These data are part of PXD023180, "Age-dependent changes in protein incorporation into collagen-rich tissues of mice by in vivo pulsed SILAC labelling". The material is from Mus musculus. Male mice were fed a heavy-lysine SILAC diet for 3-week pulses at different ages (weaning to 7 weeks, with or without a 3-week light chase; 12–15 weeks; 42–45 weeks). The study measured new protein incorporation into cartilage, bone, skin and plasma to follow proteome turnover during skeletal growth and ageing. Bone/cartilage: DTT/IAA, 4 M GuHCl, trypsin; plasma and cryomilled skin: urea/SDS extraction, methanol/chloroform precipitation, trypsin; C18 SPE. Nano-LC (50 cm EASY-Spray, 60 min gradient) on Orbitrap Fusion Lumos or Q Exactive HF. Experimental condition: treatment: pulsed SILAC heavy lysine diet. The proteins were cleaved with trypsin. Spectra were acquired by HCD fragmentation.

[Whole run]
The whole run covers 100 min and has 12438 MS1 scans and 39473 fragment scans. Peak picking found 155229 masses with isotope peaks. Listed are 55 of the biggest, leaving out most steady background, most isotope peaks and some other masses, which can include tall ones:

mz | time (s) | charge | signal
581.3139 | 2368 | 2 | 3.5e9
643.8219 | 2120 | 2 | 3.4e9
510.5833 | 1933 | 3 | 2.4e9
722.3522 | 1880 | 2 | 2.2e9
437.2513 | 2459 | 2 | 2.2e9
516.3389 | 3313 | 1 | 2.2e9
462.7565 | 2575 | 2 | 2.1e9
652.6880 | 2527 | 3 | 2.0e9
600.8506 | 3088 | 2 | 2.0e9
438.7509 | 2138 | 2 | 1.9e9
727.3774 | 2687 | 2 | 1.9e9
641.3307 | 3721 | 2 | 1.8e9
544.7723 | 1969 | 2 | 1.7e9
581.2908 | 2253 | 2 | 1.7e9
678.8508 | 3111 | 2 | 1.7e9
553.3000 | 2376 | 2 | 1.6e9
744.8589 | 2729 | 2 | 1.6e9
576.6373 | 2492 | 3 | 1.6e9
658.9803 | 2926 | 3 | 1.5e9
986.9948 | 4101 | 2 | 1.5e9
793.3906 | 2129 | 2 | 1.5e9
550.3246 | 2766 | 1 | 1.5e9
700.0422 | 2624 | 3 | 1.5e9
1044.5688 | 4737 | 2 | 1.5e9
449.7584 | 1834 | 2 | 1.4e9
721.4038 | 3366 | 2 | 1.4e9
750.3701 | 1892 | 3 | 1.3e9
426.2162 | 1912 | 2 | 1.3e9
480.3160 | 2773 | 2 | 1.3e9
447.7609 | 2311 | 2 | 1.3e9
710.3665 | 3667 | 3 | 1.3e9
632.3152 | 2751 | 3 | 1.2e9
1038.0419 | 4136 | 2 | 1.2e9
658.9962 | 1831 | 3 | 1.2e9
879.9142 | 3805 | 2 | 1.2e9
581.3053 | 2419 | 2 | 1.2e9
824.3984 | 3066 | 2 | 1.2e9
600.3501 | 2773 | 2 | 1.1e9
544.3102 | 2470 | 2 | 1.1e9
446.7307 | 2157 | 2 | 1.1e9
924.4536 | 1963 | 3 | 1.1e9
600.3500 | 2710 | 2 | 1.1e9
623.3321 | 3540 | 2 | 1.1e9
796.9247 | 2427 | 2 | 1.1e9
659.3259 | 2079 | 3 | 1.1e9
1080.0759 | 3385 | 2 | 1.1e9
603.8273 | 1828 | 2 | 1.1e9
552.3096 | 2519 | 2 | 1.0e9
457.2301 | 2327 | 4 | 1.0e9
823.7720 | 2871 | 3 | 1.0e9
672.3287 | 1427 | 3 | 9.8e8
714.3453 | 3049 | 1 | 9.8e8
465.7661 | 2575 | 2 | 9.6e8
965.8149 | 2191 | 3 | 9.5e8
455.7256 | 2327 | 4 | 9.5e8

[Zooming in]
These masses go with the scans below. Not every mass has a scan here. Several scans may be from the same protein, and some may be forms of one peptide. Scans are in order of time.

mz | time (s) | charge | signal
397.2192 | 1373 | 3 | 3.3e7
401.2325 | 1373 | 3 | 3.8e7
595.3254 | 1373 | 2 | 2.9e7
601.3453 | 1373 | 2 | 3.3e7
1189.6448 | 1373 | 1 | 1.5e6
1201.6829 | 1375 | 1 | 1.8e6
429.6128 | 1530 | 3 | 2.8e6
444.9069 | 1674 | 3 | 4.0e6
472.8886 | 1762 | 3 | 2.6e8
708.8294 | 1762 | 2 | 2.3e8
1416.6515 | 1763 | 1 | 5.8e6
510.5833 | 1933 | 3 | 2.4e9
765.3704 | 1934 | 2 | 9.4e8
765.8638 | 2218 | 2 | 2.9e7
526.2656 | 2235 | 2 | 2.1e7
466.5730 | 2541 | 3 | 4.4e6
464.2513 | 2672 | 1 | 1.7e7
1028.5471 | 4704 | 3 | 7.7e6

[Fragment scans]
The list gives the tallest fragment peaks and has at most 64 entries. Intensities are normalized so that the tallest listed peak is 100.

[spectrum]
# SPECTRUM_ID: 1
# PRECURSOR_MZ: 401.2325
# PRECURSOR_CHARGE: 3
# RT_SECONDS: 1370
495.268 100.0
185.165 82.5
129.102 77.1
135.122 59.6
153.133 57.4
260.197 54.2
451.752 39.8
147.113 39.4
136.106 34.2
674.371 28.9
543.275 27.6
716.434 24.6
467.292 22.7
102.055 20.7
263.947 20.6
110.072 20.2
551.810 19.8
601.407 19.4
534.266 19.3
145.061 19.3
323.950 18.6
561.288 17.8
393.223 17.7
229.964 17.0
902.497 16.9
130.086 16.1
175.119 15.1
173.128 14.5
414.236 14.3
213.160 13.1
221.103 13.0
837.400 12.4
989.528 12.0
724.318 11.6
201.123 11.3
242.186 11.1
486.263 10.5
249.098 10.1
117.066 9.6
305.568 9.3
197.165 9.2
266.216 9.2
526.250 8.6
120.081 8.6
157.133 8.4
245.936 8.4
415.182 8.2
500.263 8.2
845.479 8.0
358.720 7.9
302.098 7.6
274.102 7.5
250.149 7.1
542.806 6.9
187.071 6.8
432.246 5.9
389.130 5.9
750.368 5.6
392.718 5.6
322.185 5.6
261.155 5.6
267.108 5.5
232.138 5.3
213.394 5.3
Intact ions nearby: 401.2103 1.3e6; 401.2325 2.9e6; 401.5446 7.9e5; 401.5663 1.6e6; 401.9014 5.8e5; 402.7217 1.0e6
ID: VLSGEDK[Label:13C(6)]SNIK[Label:13C(6)]
Certainty: 99%
Marked peaks: 153.133 -> y1 | 266.216 -> y2 | 467.292 -> y4 | 601.407 -> y5 | 716.434 -> y6 | 358.720 -> y6(2+) | 845.479 -> y7 | 902.497 -> y8 | 451.752 -> y8(2+) | 989.528 -> y9 | 495.268 -> y9(2+) | 551.810 -> y10(2+) | 213.160 -> b2 | 135.122 -> y1-H2O | 136.106 -> y1-NH3 | 414.236 -> y7-H2O(2+) | 542.806 -> y10-H2O(2+) | 185.165 -> a2 | 117.066 -> int(SG-CO) | 145.061 -> int(SG) | 173.128 -> int(LS-CO) | 187.071 -> int(GE) | 201.123 -> int(LS) | 250.149 -> int(DK[Label:13C(6)]) | 274.102 -> int(SGE) | 302.098 -> int(GED) | 389.130 -> int(SGED) | 102.055 -> imm(E)

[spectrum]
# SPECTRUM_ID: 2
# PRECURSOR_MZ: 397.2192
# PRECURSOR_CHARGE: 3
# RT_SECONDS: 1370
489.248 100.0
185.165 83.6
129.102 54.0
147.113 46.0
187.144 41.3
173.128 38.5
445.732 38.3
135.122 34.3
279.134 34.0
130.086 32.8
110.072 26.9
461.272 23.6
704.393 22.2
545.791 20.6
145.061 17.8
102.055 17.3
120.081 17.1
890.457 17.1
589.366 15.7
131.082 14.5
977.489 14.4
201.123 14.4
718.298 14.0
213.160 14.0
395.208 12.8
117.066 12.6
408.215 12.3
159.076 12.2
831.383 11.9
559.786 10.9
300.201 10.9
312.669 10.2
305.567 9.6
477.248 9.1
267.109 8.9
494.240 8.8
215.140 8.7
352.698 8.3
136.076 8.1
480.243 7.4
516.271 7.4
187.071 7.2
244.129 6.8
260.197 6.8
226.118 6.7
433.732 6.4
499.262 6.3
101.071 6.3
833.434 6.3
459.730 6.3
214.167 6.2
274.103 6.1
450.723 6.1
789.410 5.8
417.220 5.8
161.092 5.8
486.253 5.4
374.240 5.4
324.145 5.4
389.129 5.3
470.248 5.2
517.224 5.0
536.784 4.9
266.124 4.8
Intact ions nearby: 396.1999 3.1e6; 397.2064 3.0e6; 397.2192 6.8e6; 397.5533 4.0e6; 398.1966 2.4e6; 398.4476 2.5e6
Compared with scan 1, this peptide measures about 12.04 Da lighter. The peaks in common include that scan's b2. Shifted by that mass, divided by the ion's charge: that scan's y5 to 589.366, y6 to 704.393, y6(2+) to 352.698, y7 to 833.434, y8 to 890.457.
ID: VLSGEDKSNIK
Certainty: 99%
Marked peaks: 147.113 -> y1 | 260.197 -> y2 | 374.240 -> y3 | 461.272 -> y4 | 589.366 -> y5 | 704.393 -> y6 | 352.698 -> y6(2+) | 833.434 -> y7 | 417.220 -> y7(2+) | 890.457 -> y8 | 445.732 -> y8(2+) | 977.489 -> y9 | 489.248 -> y9(2+) | 545.791 -> y10(2+) | 213.160 -> b2 | 486.253 -> b5 | 129.102 -> y1-H2O | 130.086 -> y1-NH3 | 408.215 -> y7-H2O(2+) | 480.243 -> y9-H2O(2+) | 536.784 -> y10-H2O(2+) | 185.165 -> a2 | 117.066 -> int(SG-CO) | 145.061 -> int(SG) | 159.076 -> int(GE-CO) | 173.128 -> int(LS-CO) | 187.071 -> int(GE) | 201.123 -> int(LS) | 244.129 -> int(DK) | 274.103 -> int(SGE) | 389.129 -> int(SGED) | 102.055 -> imm(E)

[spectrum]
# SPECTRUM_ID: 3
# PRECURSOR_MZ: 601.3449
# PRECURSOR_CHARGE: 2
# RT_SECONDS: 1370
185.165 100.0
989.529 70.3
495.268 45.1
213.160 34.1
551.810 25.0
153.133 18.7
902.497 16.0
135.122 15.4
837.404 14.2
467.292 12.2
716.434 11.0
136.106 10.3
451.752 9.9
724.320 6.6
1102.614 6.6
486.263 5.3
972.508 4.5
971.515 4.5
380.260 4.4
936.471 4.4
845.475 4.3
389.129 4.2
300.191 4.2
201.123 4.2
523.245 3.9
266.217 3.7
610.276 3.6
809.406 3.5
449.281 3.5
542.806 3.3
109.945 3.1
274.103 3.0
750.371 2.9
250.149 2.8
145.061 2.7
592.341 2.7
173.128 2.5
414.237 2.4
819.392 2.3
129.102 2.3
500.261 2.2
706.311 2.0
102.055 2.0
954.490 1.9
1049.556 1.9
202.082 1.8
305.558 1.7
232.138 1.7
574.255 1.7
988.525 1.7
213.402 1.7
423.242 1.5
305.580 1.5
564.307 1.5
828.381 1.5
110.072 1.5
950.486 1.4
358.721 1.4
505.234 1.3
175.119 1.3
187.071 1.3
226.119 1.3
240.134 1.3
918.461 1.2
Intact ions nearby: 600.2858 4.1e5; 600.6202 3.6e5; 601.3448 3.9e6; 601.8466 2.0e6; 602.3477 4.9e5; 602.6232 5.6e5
The same neutral mass as scan 1, in a different charge state and at about the same time. The peaks in common include that scan's y6, y6(2+), y7, y8, y8(2+), y9, y9(2+) and y10(2+).
ID: VLSGEDK[Label:13C(6)]SNIK[Label:13C(6)]
Certainty: 99%
Marked peaks: 153.133 -> y1 | 266.217 -> y2 | 380.260 -> y3 | 467.292 -> y4 | 716.434 -> y6 | 358.721 -> y6(2+) | 845.475 -> y7 | 423.242 -> y7(2+) | 902.497 -> y8 | 451.752 -> y8(2+) | 989.529 -> y9 | 495.268 -> y9(2+) | 1102.614 -> y10 | 551.810 -> y10(2+) | 213.160 -> b2 | 300.191 -> b3 | 936.471 -> b9 | 1049.556 -> b10 | 135.122 -> y1-H2O | 136.106 -> y1-NH3 | 449.281 -> y4-H2O | 414.237 -> y7-H2O(2+) | 971.515 -> y9-H2O | 972.508 -> y9-NH3 | 542.806 -> y10-H2O(2+) | 918.461 -> b9-H2O | 185.165 -> a2 | 592.341 -> parent-H2O(2+) | 145.061 -> int(SG) | 173.128 -> int(LS-CO) | 187.071 -> int(GE) | 201.123 -> int(LS) | 202.082 -> int(SN) | 250.149 -> int(DK[Label:13C(6)]) | 274.103 -> int(SGE) | 389.129 -> int(SGED) | 102.055 -> imm(E)

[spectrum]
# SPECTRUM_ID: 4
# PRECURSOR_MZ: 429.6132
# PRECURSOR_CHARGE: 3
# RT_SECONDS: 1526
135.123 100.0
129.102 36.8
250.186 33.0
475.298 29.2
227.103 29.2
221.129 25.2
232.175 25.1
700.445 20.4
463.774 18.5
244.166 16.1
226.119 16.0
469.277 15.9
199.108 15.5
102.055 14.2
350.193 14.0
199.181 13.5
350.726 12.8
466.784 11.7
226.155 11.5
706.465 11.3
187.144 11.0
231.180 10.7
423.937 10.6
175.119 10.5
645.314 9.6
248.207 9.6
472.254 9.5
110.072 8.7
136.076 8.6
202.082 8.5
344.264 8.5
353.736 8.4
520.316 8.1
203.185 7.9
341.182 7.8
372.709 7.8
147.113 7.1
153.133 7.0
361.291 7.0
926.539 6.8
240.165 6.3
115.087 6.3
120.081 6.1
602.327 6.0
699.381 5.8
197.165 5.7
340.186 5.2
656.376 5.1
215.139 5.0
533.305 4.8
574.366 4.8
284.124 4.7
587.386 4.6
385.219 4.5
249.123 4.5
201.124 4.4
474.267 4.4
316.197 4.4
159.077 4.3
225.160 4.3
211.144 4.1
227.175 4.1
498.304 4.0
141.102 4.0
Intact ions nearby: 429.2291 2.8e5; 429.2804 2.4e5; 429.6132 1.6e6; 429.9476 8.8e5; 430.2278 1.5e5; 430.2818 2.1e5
ID: no confident match

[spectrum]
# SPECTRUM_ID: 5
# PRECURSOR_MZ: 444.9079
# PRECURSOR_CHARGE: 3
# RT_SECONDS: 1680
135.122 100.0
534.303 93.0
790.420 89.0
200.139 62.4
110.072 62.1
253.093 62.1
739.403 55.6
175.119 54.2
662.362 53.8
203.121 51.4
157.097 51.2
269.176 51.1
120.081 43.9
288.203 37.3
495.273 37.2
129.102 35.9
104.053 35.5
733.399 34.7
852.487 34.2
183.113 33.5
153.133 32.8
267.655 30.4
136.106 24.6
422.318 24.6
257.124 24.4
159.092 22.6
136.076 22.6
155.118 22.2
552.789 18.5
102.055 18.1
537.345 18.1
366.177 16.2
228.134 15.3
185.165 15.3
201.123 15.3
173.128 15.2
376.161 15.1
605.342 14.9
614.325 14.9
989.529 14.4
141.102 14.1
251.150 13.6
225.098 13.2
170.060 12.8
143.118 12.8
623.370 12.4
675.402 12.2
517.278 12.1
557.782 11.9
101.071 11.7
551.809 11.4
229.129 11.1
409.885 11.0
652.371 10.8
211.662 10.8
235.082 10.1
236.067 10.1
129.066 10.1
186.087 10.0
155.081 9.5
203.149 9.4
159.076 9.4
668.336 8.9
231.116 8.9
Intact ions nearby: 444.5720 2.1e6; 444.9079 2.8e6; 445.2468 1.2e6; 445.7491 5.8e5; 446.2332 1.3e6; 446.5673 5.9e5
ID: none found

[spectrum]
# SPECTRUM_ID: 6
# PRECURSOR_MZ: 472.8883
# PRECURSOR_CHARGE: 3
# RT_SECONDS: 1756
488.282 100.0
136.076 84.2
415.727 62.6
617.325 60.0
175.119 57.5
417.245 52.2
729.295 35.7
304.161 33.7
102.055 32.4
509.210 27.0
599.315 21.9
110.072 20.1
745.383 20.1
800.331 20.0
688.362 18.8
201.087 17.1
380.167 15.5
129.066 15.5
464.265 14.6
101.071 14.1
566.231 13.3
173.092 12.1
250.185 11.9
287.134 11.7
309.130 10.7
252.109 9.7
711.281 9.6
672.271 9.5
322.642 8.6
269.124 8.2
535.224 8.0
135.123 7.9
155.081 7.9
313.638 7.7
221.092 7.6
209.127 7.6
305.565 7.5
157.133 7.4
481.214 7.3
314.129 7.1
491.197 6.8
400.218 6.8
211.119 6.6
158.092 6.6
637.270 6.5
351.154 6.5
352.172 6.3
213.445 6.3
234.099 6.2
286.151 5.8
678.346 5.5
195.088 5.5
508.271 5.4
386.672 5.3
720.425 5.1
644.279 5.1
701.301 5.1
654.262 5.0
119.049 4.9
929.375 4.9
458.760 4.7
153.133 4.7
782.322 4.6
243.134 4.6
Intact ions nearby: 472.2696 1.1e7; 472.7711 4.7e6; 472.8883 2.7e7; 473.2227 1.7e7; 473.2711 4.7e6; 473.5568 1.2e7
ID: GGHGAEYGAEALER
Certainty: 99%
Marked peaks: 175.119 -> y1 | 304.161 -> y2 | 417.245 -> y3 | 209.127 -> y3(2+) | 488.282 -> y4 | 617.325 -> y5 | 688.362 -> y6 | 745.383 -> y7 | 252.109 -> b3 | 309.130 -> b4 | 380.167 -> b5 | 509.210 -> b6 | 672.271 -> b7 | 729.295 -> b8 | 800.331 -> b9 | 929.375 -> b10 | 158.092 -> y1-NH3 | 286.151 -> y2-H2O | 287.134 -> y2-NH3 | 400.218 -> y3-NH3 | 599.315 -> y5-H2O | 234.099 -> b3-H2O | 491.197 -> b6-H2O | 654.262 -> b7-H2O | 711.281 -> b8-H2O | 782.322 -> b9-H2O | 352.172 -> a5 | 481.214 -> a6 | 644.279 -> a7 | 701.301 -> a8 | 101.071 -> int(GA-CO) | 129.066 -> int(GA) | 173.092 -> int(AE-CO) | 195.088 -> int(GH) | 201.087 -> int(AE) | 221.092 -> int(YG) | 243.134 -> int(LE) | 102.055 -> imm(E) | 110.072 -> imm(H) | 136.076 -> imm(Y)

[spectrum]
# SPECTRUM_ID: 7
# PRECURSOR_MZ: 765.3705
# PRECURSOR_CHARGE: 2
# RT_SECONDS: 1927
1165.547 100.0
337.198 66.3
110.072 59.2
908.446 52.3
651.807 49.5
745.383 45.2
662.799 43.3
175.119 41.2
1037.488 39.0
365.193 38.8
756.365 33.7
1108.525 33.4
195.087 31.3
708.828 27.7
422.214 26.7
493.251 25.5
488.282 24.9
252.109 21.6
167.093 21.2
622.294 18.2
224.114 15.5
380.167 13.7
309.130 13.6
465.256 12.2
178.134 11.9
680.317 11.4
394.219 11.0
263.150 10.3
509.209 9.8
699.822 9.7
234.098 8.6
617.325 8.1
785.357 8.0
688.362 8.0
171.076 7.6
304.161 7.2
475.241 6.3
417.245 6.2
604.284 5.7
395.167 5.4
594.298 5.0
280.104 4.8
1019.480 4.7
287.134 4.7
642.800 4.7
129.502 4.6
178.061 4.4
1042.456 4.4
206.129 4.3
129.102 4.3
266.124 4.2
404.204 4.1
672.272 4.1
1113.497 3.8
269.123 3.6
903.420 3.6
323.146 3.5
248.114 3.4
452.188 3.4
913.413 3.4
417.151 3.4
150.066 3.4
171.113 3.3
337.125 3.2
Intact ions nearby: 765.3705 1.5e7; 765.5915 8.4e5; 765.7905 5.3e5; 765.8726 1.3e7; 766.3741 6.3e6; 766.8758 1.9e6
Compared with scan 6, this peptide measures about 113.08 Da heavier. The peaks in common include scan 6's y1, y2, y3, y4, y5, y6 and y7. Shifted by that mass: that scan's b3 to 365.193 (b4 here), b4 to 422.214 (b5 here), b5 to 493.251 (b6 here), b6 to 622.294 (b7 here), b7 to 785.357 (b8 here).
ID: IGGHGAEYGAEALER
Certainty: 99%
Marked peaks: 175.119 -> y1 | 304.161 -> y2 | 417.245 -> y3 | 488.282 -> y4 | 617.325 -> y5 | 688.362 -> y6 | 745.383 -> y7 | 908.446 -> y8 | 1037.488 -> y9 | 1108.525 -> y10 | 1165.547 -> y11 | 651.807 -> y12(2+) | 680.317 -> y13(2+) | 708.828 -> y14(2+) | 171.113 -> b2 | 365.193 -> b4 | 422.214 -> b5 | 493.251 -> b6 | 622.294 -> b7 | 785.357 -> b8 | 913.413 -> b10 | 1042.456 -> b11 | 1113.497 -> b12 | 287.134 -> y2-NH3 | 1019.480 -> y9-H2O | 642.800 -> y12-H2O(2+) | 699.822 -> y14-H2O(2+) | 404.204 -> b5-H2O | 475.241 -> b6-H2O | 604.284 -> b7-H2O | 337.198 -> a4 | 394.219 -> a5 | 465.256 -> a6 | 594.298 -> a7 | 756.365 -> parent-H2O(2+) | 167.093 -> int(GH-CO) | 195.087 -> int(GH) | 252.109 -> int(GGH) | 266.124 -> int(HGA) | 309.130 -> int(GGHG) | 323.146 -> int(GHGA) | 395.167 -> int(HGAE) | 110.072 -> imm(H)

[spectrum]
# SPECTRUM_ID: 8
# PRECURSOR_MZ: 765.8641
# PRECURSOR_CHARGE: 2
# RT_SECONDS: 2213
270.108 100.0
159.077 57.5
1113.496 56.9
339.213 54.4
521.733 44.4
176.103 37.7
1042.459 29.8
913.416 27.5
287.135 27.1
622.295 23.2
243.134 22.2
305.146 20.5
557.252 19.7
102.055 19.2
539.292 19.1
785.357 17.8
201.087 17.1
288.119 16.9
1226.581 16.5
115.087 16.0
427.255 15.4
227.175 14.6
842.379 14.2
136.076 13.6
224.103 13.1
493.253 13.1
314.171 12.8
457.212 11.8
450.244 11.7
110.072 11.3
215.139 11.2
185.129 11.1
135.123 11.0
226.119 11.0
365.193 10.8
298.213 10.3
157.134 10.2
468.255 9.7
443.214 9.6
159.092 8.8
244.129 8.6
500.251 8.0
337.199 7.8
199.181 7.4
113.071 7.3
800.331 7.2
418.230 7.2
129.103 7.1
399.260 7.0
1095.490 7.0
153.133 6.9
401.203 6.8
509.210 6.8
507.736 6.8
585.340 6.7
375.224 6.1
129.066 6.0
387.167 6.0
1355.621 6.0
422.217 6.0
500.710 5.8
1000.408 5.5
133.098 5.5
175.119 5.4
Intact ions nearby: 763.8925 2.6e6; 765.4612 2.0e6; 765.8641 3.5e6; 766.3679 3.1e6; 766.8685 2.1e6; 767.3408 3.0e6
Compared with scan 7, this peptide measures about 0.99 Da heavier. Shared peaks include scan 7's b4, b5, b6, b7, b8, b10, b11 and b12. Shifted by that mass: scan 7's y1 to 176.103, y2 to 305.146, y3 to 418.230.
ID: IGGHGAEYGAEALER[Deamidated]
Certainty: 90%
Marked peaks: 176.103 -> y1 | 305.146 -> y2 | 418.230 -> y3 | 365.193 -> b4 | 422.217 -> b5 | 493.253 -> b6 | 622.295 -> b7 | 785.357 -> b8 | 842.379 -> b9 | 913.416 -> b10 | 457.212 -> b10(2+) | 1042.459 -> b11 | 521.733 -> b11(2+) | 1113.496 -> b12 | 557.252 -> b12(2+) | 1226.581 -> b13 | 1355.621 -> b14 | 159.077 -> y1-NH3 | 287.135 -> y2-H2O | 288.119 -> y2-NH3 | 401.203 -> y3-NH3 | 1095.490 -> b12-H2O | 337.199 -> a4 | 129.066 -> int(GA) | 157.134 -> int(AL-CO) | 185.129 -> int(AL) | 201.087 -> int(AE) | 215.139 -> int(LE-CO) | 243.134 -> int(LE) | 314.171 -> int(EAL) | 443.214 -> int(EALE) | 102.055 -> imm(E) | 110.072 -> imm(H) | 136.076 -> imm(Y)

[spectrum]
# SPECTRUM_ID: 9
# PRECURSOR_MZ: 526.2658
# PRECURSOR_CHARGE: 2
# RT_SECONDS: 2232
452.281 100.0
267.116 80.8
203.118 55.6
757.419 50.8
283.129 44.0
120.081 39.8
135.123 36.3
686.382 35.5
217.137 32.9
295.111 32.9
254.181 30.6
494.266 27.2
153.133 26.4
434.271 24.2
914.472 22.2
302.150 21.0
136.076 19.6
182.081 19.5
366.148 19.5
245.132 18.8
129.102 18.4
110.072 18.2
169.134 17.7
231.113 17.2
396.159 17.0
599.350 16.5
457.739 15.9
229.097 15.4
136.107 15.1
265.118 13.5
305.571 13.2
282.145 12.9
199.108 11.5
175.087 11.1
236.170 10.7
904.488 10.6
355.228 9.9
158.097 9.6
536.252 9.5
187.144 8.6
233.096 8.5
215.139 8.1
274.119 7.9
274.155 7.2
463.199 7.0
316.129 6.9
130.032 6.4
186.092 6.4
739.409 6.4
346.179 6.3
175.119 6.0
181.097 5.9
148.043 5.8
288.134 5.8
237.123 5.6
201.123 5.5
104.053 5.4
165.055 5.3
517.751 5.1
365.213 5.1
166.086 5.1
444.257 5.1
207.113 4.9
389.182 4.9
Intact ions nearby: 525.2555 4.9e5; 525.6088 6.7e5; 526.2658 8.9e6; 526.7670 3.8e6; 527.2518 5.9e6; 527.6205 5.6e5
ID: M[Oxidation]FASFPTTK[Label:13C(6)]
Certainty: 99%
Marked peaks: 153.133 -> y1 | 254.181 -> y2 | 355.228 -> y3 | 452.281 -> y4 | 599.350 -> y5 | 686.382 -> y6 | 757.419 -> y7 | 904.488 -> y8 | 295.111 -> b2 | 366.148 -> b3 | 135.123 -> y1-H2O | 136.107 -> y1-NH3 | 236.170 -> y2-H2O | 434.271 -> y4-H2O | 739.409 -> y7-H2O | 231.113 -> b2-CH4SO | 302.150 -> b3-CH4SO | 389.182 -> b4-CH4SO | 536.252 -> b5-CH4SO | 267.116 -> a2 | 494.266 -> parent-CH4SO(2+) | 517.751 -> parent-NH3(2+) | 181.097 -> int(PT-H2O) | 199.108 -> int(PT) | 346.179 -> int(FPT) | 104.053 -> imm(M) | 120.081 -> imm(F)

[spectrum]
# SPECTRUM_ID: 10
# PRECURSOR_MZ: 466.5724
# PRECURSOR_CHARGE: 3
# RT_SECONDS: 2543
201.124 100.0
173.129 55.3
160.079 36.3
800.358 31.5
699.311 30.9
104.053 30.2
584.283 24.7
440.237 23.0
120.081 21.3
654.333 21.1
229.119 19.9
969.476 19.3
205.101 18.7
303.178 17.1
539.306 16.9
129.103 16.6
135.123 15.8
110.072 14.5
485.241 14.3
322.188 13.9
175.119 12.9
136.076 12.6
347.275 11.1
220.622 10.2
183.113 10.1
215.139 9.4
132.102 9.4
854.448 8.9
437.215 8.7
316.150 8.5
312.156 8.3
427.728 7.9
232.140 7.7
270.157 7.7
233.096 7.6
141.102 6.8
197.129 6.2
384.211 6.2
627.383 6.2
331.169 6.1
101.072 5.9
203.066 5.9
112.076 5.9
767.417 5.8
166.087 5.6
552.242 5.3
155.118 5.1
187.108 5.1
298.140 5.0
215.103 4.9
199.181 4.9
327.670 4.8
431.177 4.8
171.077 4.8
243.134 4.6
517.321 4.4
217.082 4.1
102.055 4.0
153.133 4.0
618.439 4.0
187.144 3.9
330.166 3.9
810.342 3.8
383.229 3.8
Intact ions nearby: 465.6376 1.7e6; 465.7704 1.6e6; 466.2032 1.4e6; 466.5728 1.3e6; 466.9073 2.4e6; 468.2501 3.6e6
ID: DLTVDSLDVHAGR
Certainty: 99%
Marked peaks: 175.119 -> y1 | 232.140 -> y2 | 303.178 -> y3 | 440.237 -> y4 | 220.622 -> y4(2+) | 539.306 -> y5 | 270.157 -> y5(2+) | 654.333 -> y6 | 327.670 -> y6(2+) | 767.417 -> y7 | 384.211 -> y7(2+) | 854.448 -> y8 | 427.728 -> y8(2+) | 969.476 -> y9 | 485.241 -> y9(2+) | 229.119 -> b2 | 330.166 -> b3 | 312.156 -> b3-H2O | 201.124 -> a2 | 298.140 -> int(TVD-H2O) | 316.150 -> int(TVD) | 431.177 -> int(DSLD) | 110.072 -> imm(H)

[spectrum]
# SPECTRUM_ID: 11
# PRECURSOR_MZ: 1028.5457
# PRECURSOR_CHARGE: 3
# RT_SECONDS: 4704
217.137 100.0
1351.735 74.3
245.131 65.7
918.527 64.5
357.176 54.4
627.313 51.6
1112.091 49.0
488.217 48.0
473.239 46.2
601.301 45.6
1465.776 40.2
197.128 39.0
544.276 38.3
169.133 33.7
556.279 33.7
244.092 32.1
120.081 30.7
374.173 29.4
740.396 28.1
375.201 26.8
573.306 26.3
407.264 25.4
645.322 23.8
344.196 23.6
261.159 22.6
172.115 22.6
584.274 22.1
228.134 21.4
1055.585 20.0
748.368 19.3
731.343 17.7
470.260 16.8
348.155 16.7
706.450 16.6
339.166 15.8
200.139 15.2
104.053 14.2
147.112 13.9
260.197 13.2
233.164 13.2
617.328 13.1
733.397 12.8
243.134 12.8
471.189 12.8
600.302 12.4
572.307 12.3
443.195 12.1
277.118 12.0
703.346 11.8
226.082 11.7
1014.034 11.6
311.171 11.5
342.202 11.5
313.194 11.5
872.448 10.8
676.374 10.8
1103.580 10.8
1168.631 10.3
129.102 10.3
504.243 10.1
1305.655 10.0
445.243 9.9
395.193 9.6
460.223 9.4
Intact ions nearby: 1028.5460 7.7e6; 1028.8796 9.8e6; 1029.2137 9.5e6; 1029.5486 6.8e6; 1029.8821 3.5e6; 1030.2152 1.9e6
ID: MLENIFLPVFEATINPQAHPDLSVFLK
Certainty: 99%
Marked peaks: 147.112 -> y1 | 260.197 -> y2 | 407.264 -> y3 | 706.450 -> y6 | 918.527 -> y8 | 1055.585 -> y9 | 1351.735 -> y12 | 676.374 -> y12(2+) | 1465.776 -> y13 | 733.397 -> y13(2+) | 1014.034 -> y18(2+) | 1112.091 -> y20(2+) | 1168.631 -> y21(2+) | 245.131 -> b2 | 374.173 -> b3 | 488.217 -> b4 | 601.301 -> b5 | 748.368 -> b6 | 129.102 -> y1-H2O | 1103.580 -> y20-NH3(2+) | 471.189 -> b4-NH3 | 584.274 -> b5-NH3 | 731.343 -> b6-NH3 | 217.137 -> a2 | 460.223 -> a4 | 573.306 -> a5 | 169.133 -> int(PV-CO) | 197.128 -> int(PV) | 200.139 -> int(NI-CO) | 226.082 -> int(EN-H2O) | 228.134 -> int(NI) | 233.164 -> int(IF-CO) | 243.134 -> int(LE) | 244.092 -> int(EN) | 261.159 -> int(IF) | 277.118 -> int(FE) | 339.166 -> int(LEN-H2O) | 344.196 -> int(PVF) | 348.155 -> int(FEA) | 357.176 -> int(LEN) | 375.201 -> int(NIF) | 470.260 -> int(LENI) | 473.239 -> int(PVFE) | 504.243 -> int(ENIF) | 544.276 -> int(PVFEA) | 645.322 -> int(PVFEAT) | 104.053 -> imm(M) | 120.081 -> imm(F)

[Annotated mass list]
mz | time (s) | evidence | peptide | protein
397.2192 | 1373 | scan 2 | VLSGEDKSNIK | Hba-a1
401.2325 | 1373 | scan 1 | VLSGEDK[Label:13C(6)]SNIK[Label:13C(6)] | Hba-a1
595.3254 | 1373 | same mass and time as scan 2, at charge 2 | VLSGEDKSNIK | Hba-a1
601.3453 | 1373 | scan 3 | VLSGEDK[Label:13C(6)]SNIK[Label:13C(6)] | Hba-a1
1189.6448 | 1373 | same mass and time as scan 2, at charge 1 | VLSGEDKSNIK | Hba-a1
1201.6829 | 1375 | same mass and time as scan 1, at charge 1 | VLSGEDK[Label:13C(6)]SNIK[Label:13C(6)] | Hba-a1
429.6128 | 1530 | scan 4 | not assigned | -
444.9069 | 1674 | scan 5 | not assigned | -
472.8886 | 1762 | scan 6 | GGHGAEYGAEALER | Hba-a1
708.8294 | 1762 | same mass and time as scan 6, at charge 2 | GGHGAEYGAEALER | Hba-a1
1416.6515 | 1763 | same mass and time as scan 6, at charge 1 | GGHGAEYGAEALER | Hba-a1
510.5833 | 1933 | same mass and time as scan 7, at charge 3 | IGGHGAEYGAEALER | Hba-a1
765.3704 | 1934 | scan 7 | IGGHGAEYGAEALER | Hba-a1
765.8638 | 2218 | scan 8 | IGGHGAEYGAEALER[Deamidated] | Hba-a1
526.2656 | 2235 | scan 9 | M[Oxidation]FASFPTTK[Label:13C(6)] | Hba-a1
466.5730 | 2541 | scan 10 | DLTVDSLDVHAGR | Ampd1 (or a close relative)
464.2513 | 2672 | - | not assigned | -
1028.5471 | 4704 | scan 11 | MLENIFLPVFEATINPQAHPDLSVFLK | Ampd1

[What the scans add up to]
- Scans 1, 2, 3, 6, 7, 8 and 9: 4 peptides of Alpha globin 1 (Hba-a1, Q91VB8). These scans cover residues 2-12 and 18-41 of its 142 residues.
- Scans 10 and 11: 2 peptides of AMP deaminase 1 (Ampd1, Q3V1D3). These scans cover residues 352-364 and 476-502 of its 745 residues. 1 of the peptides could also come from a close relative.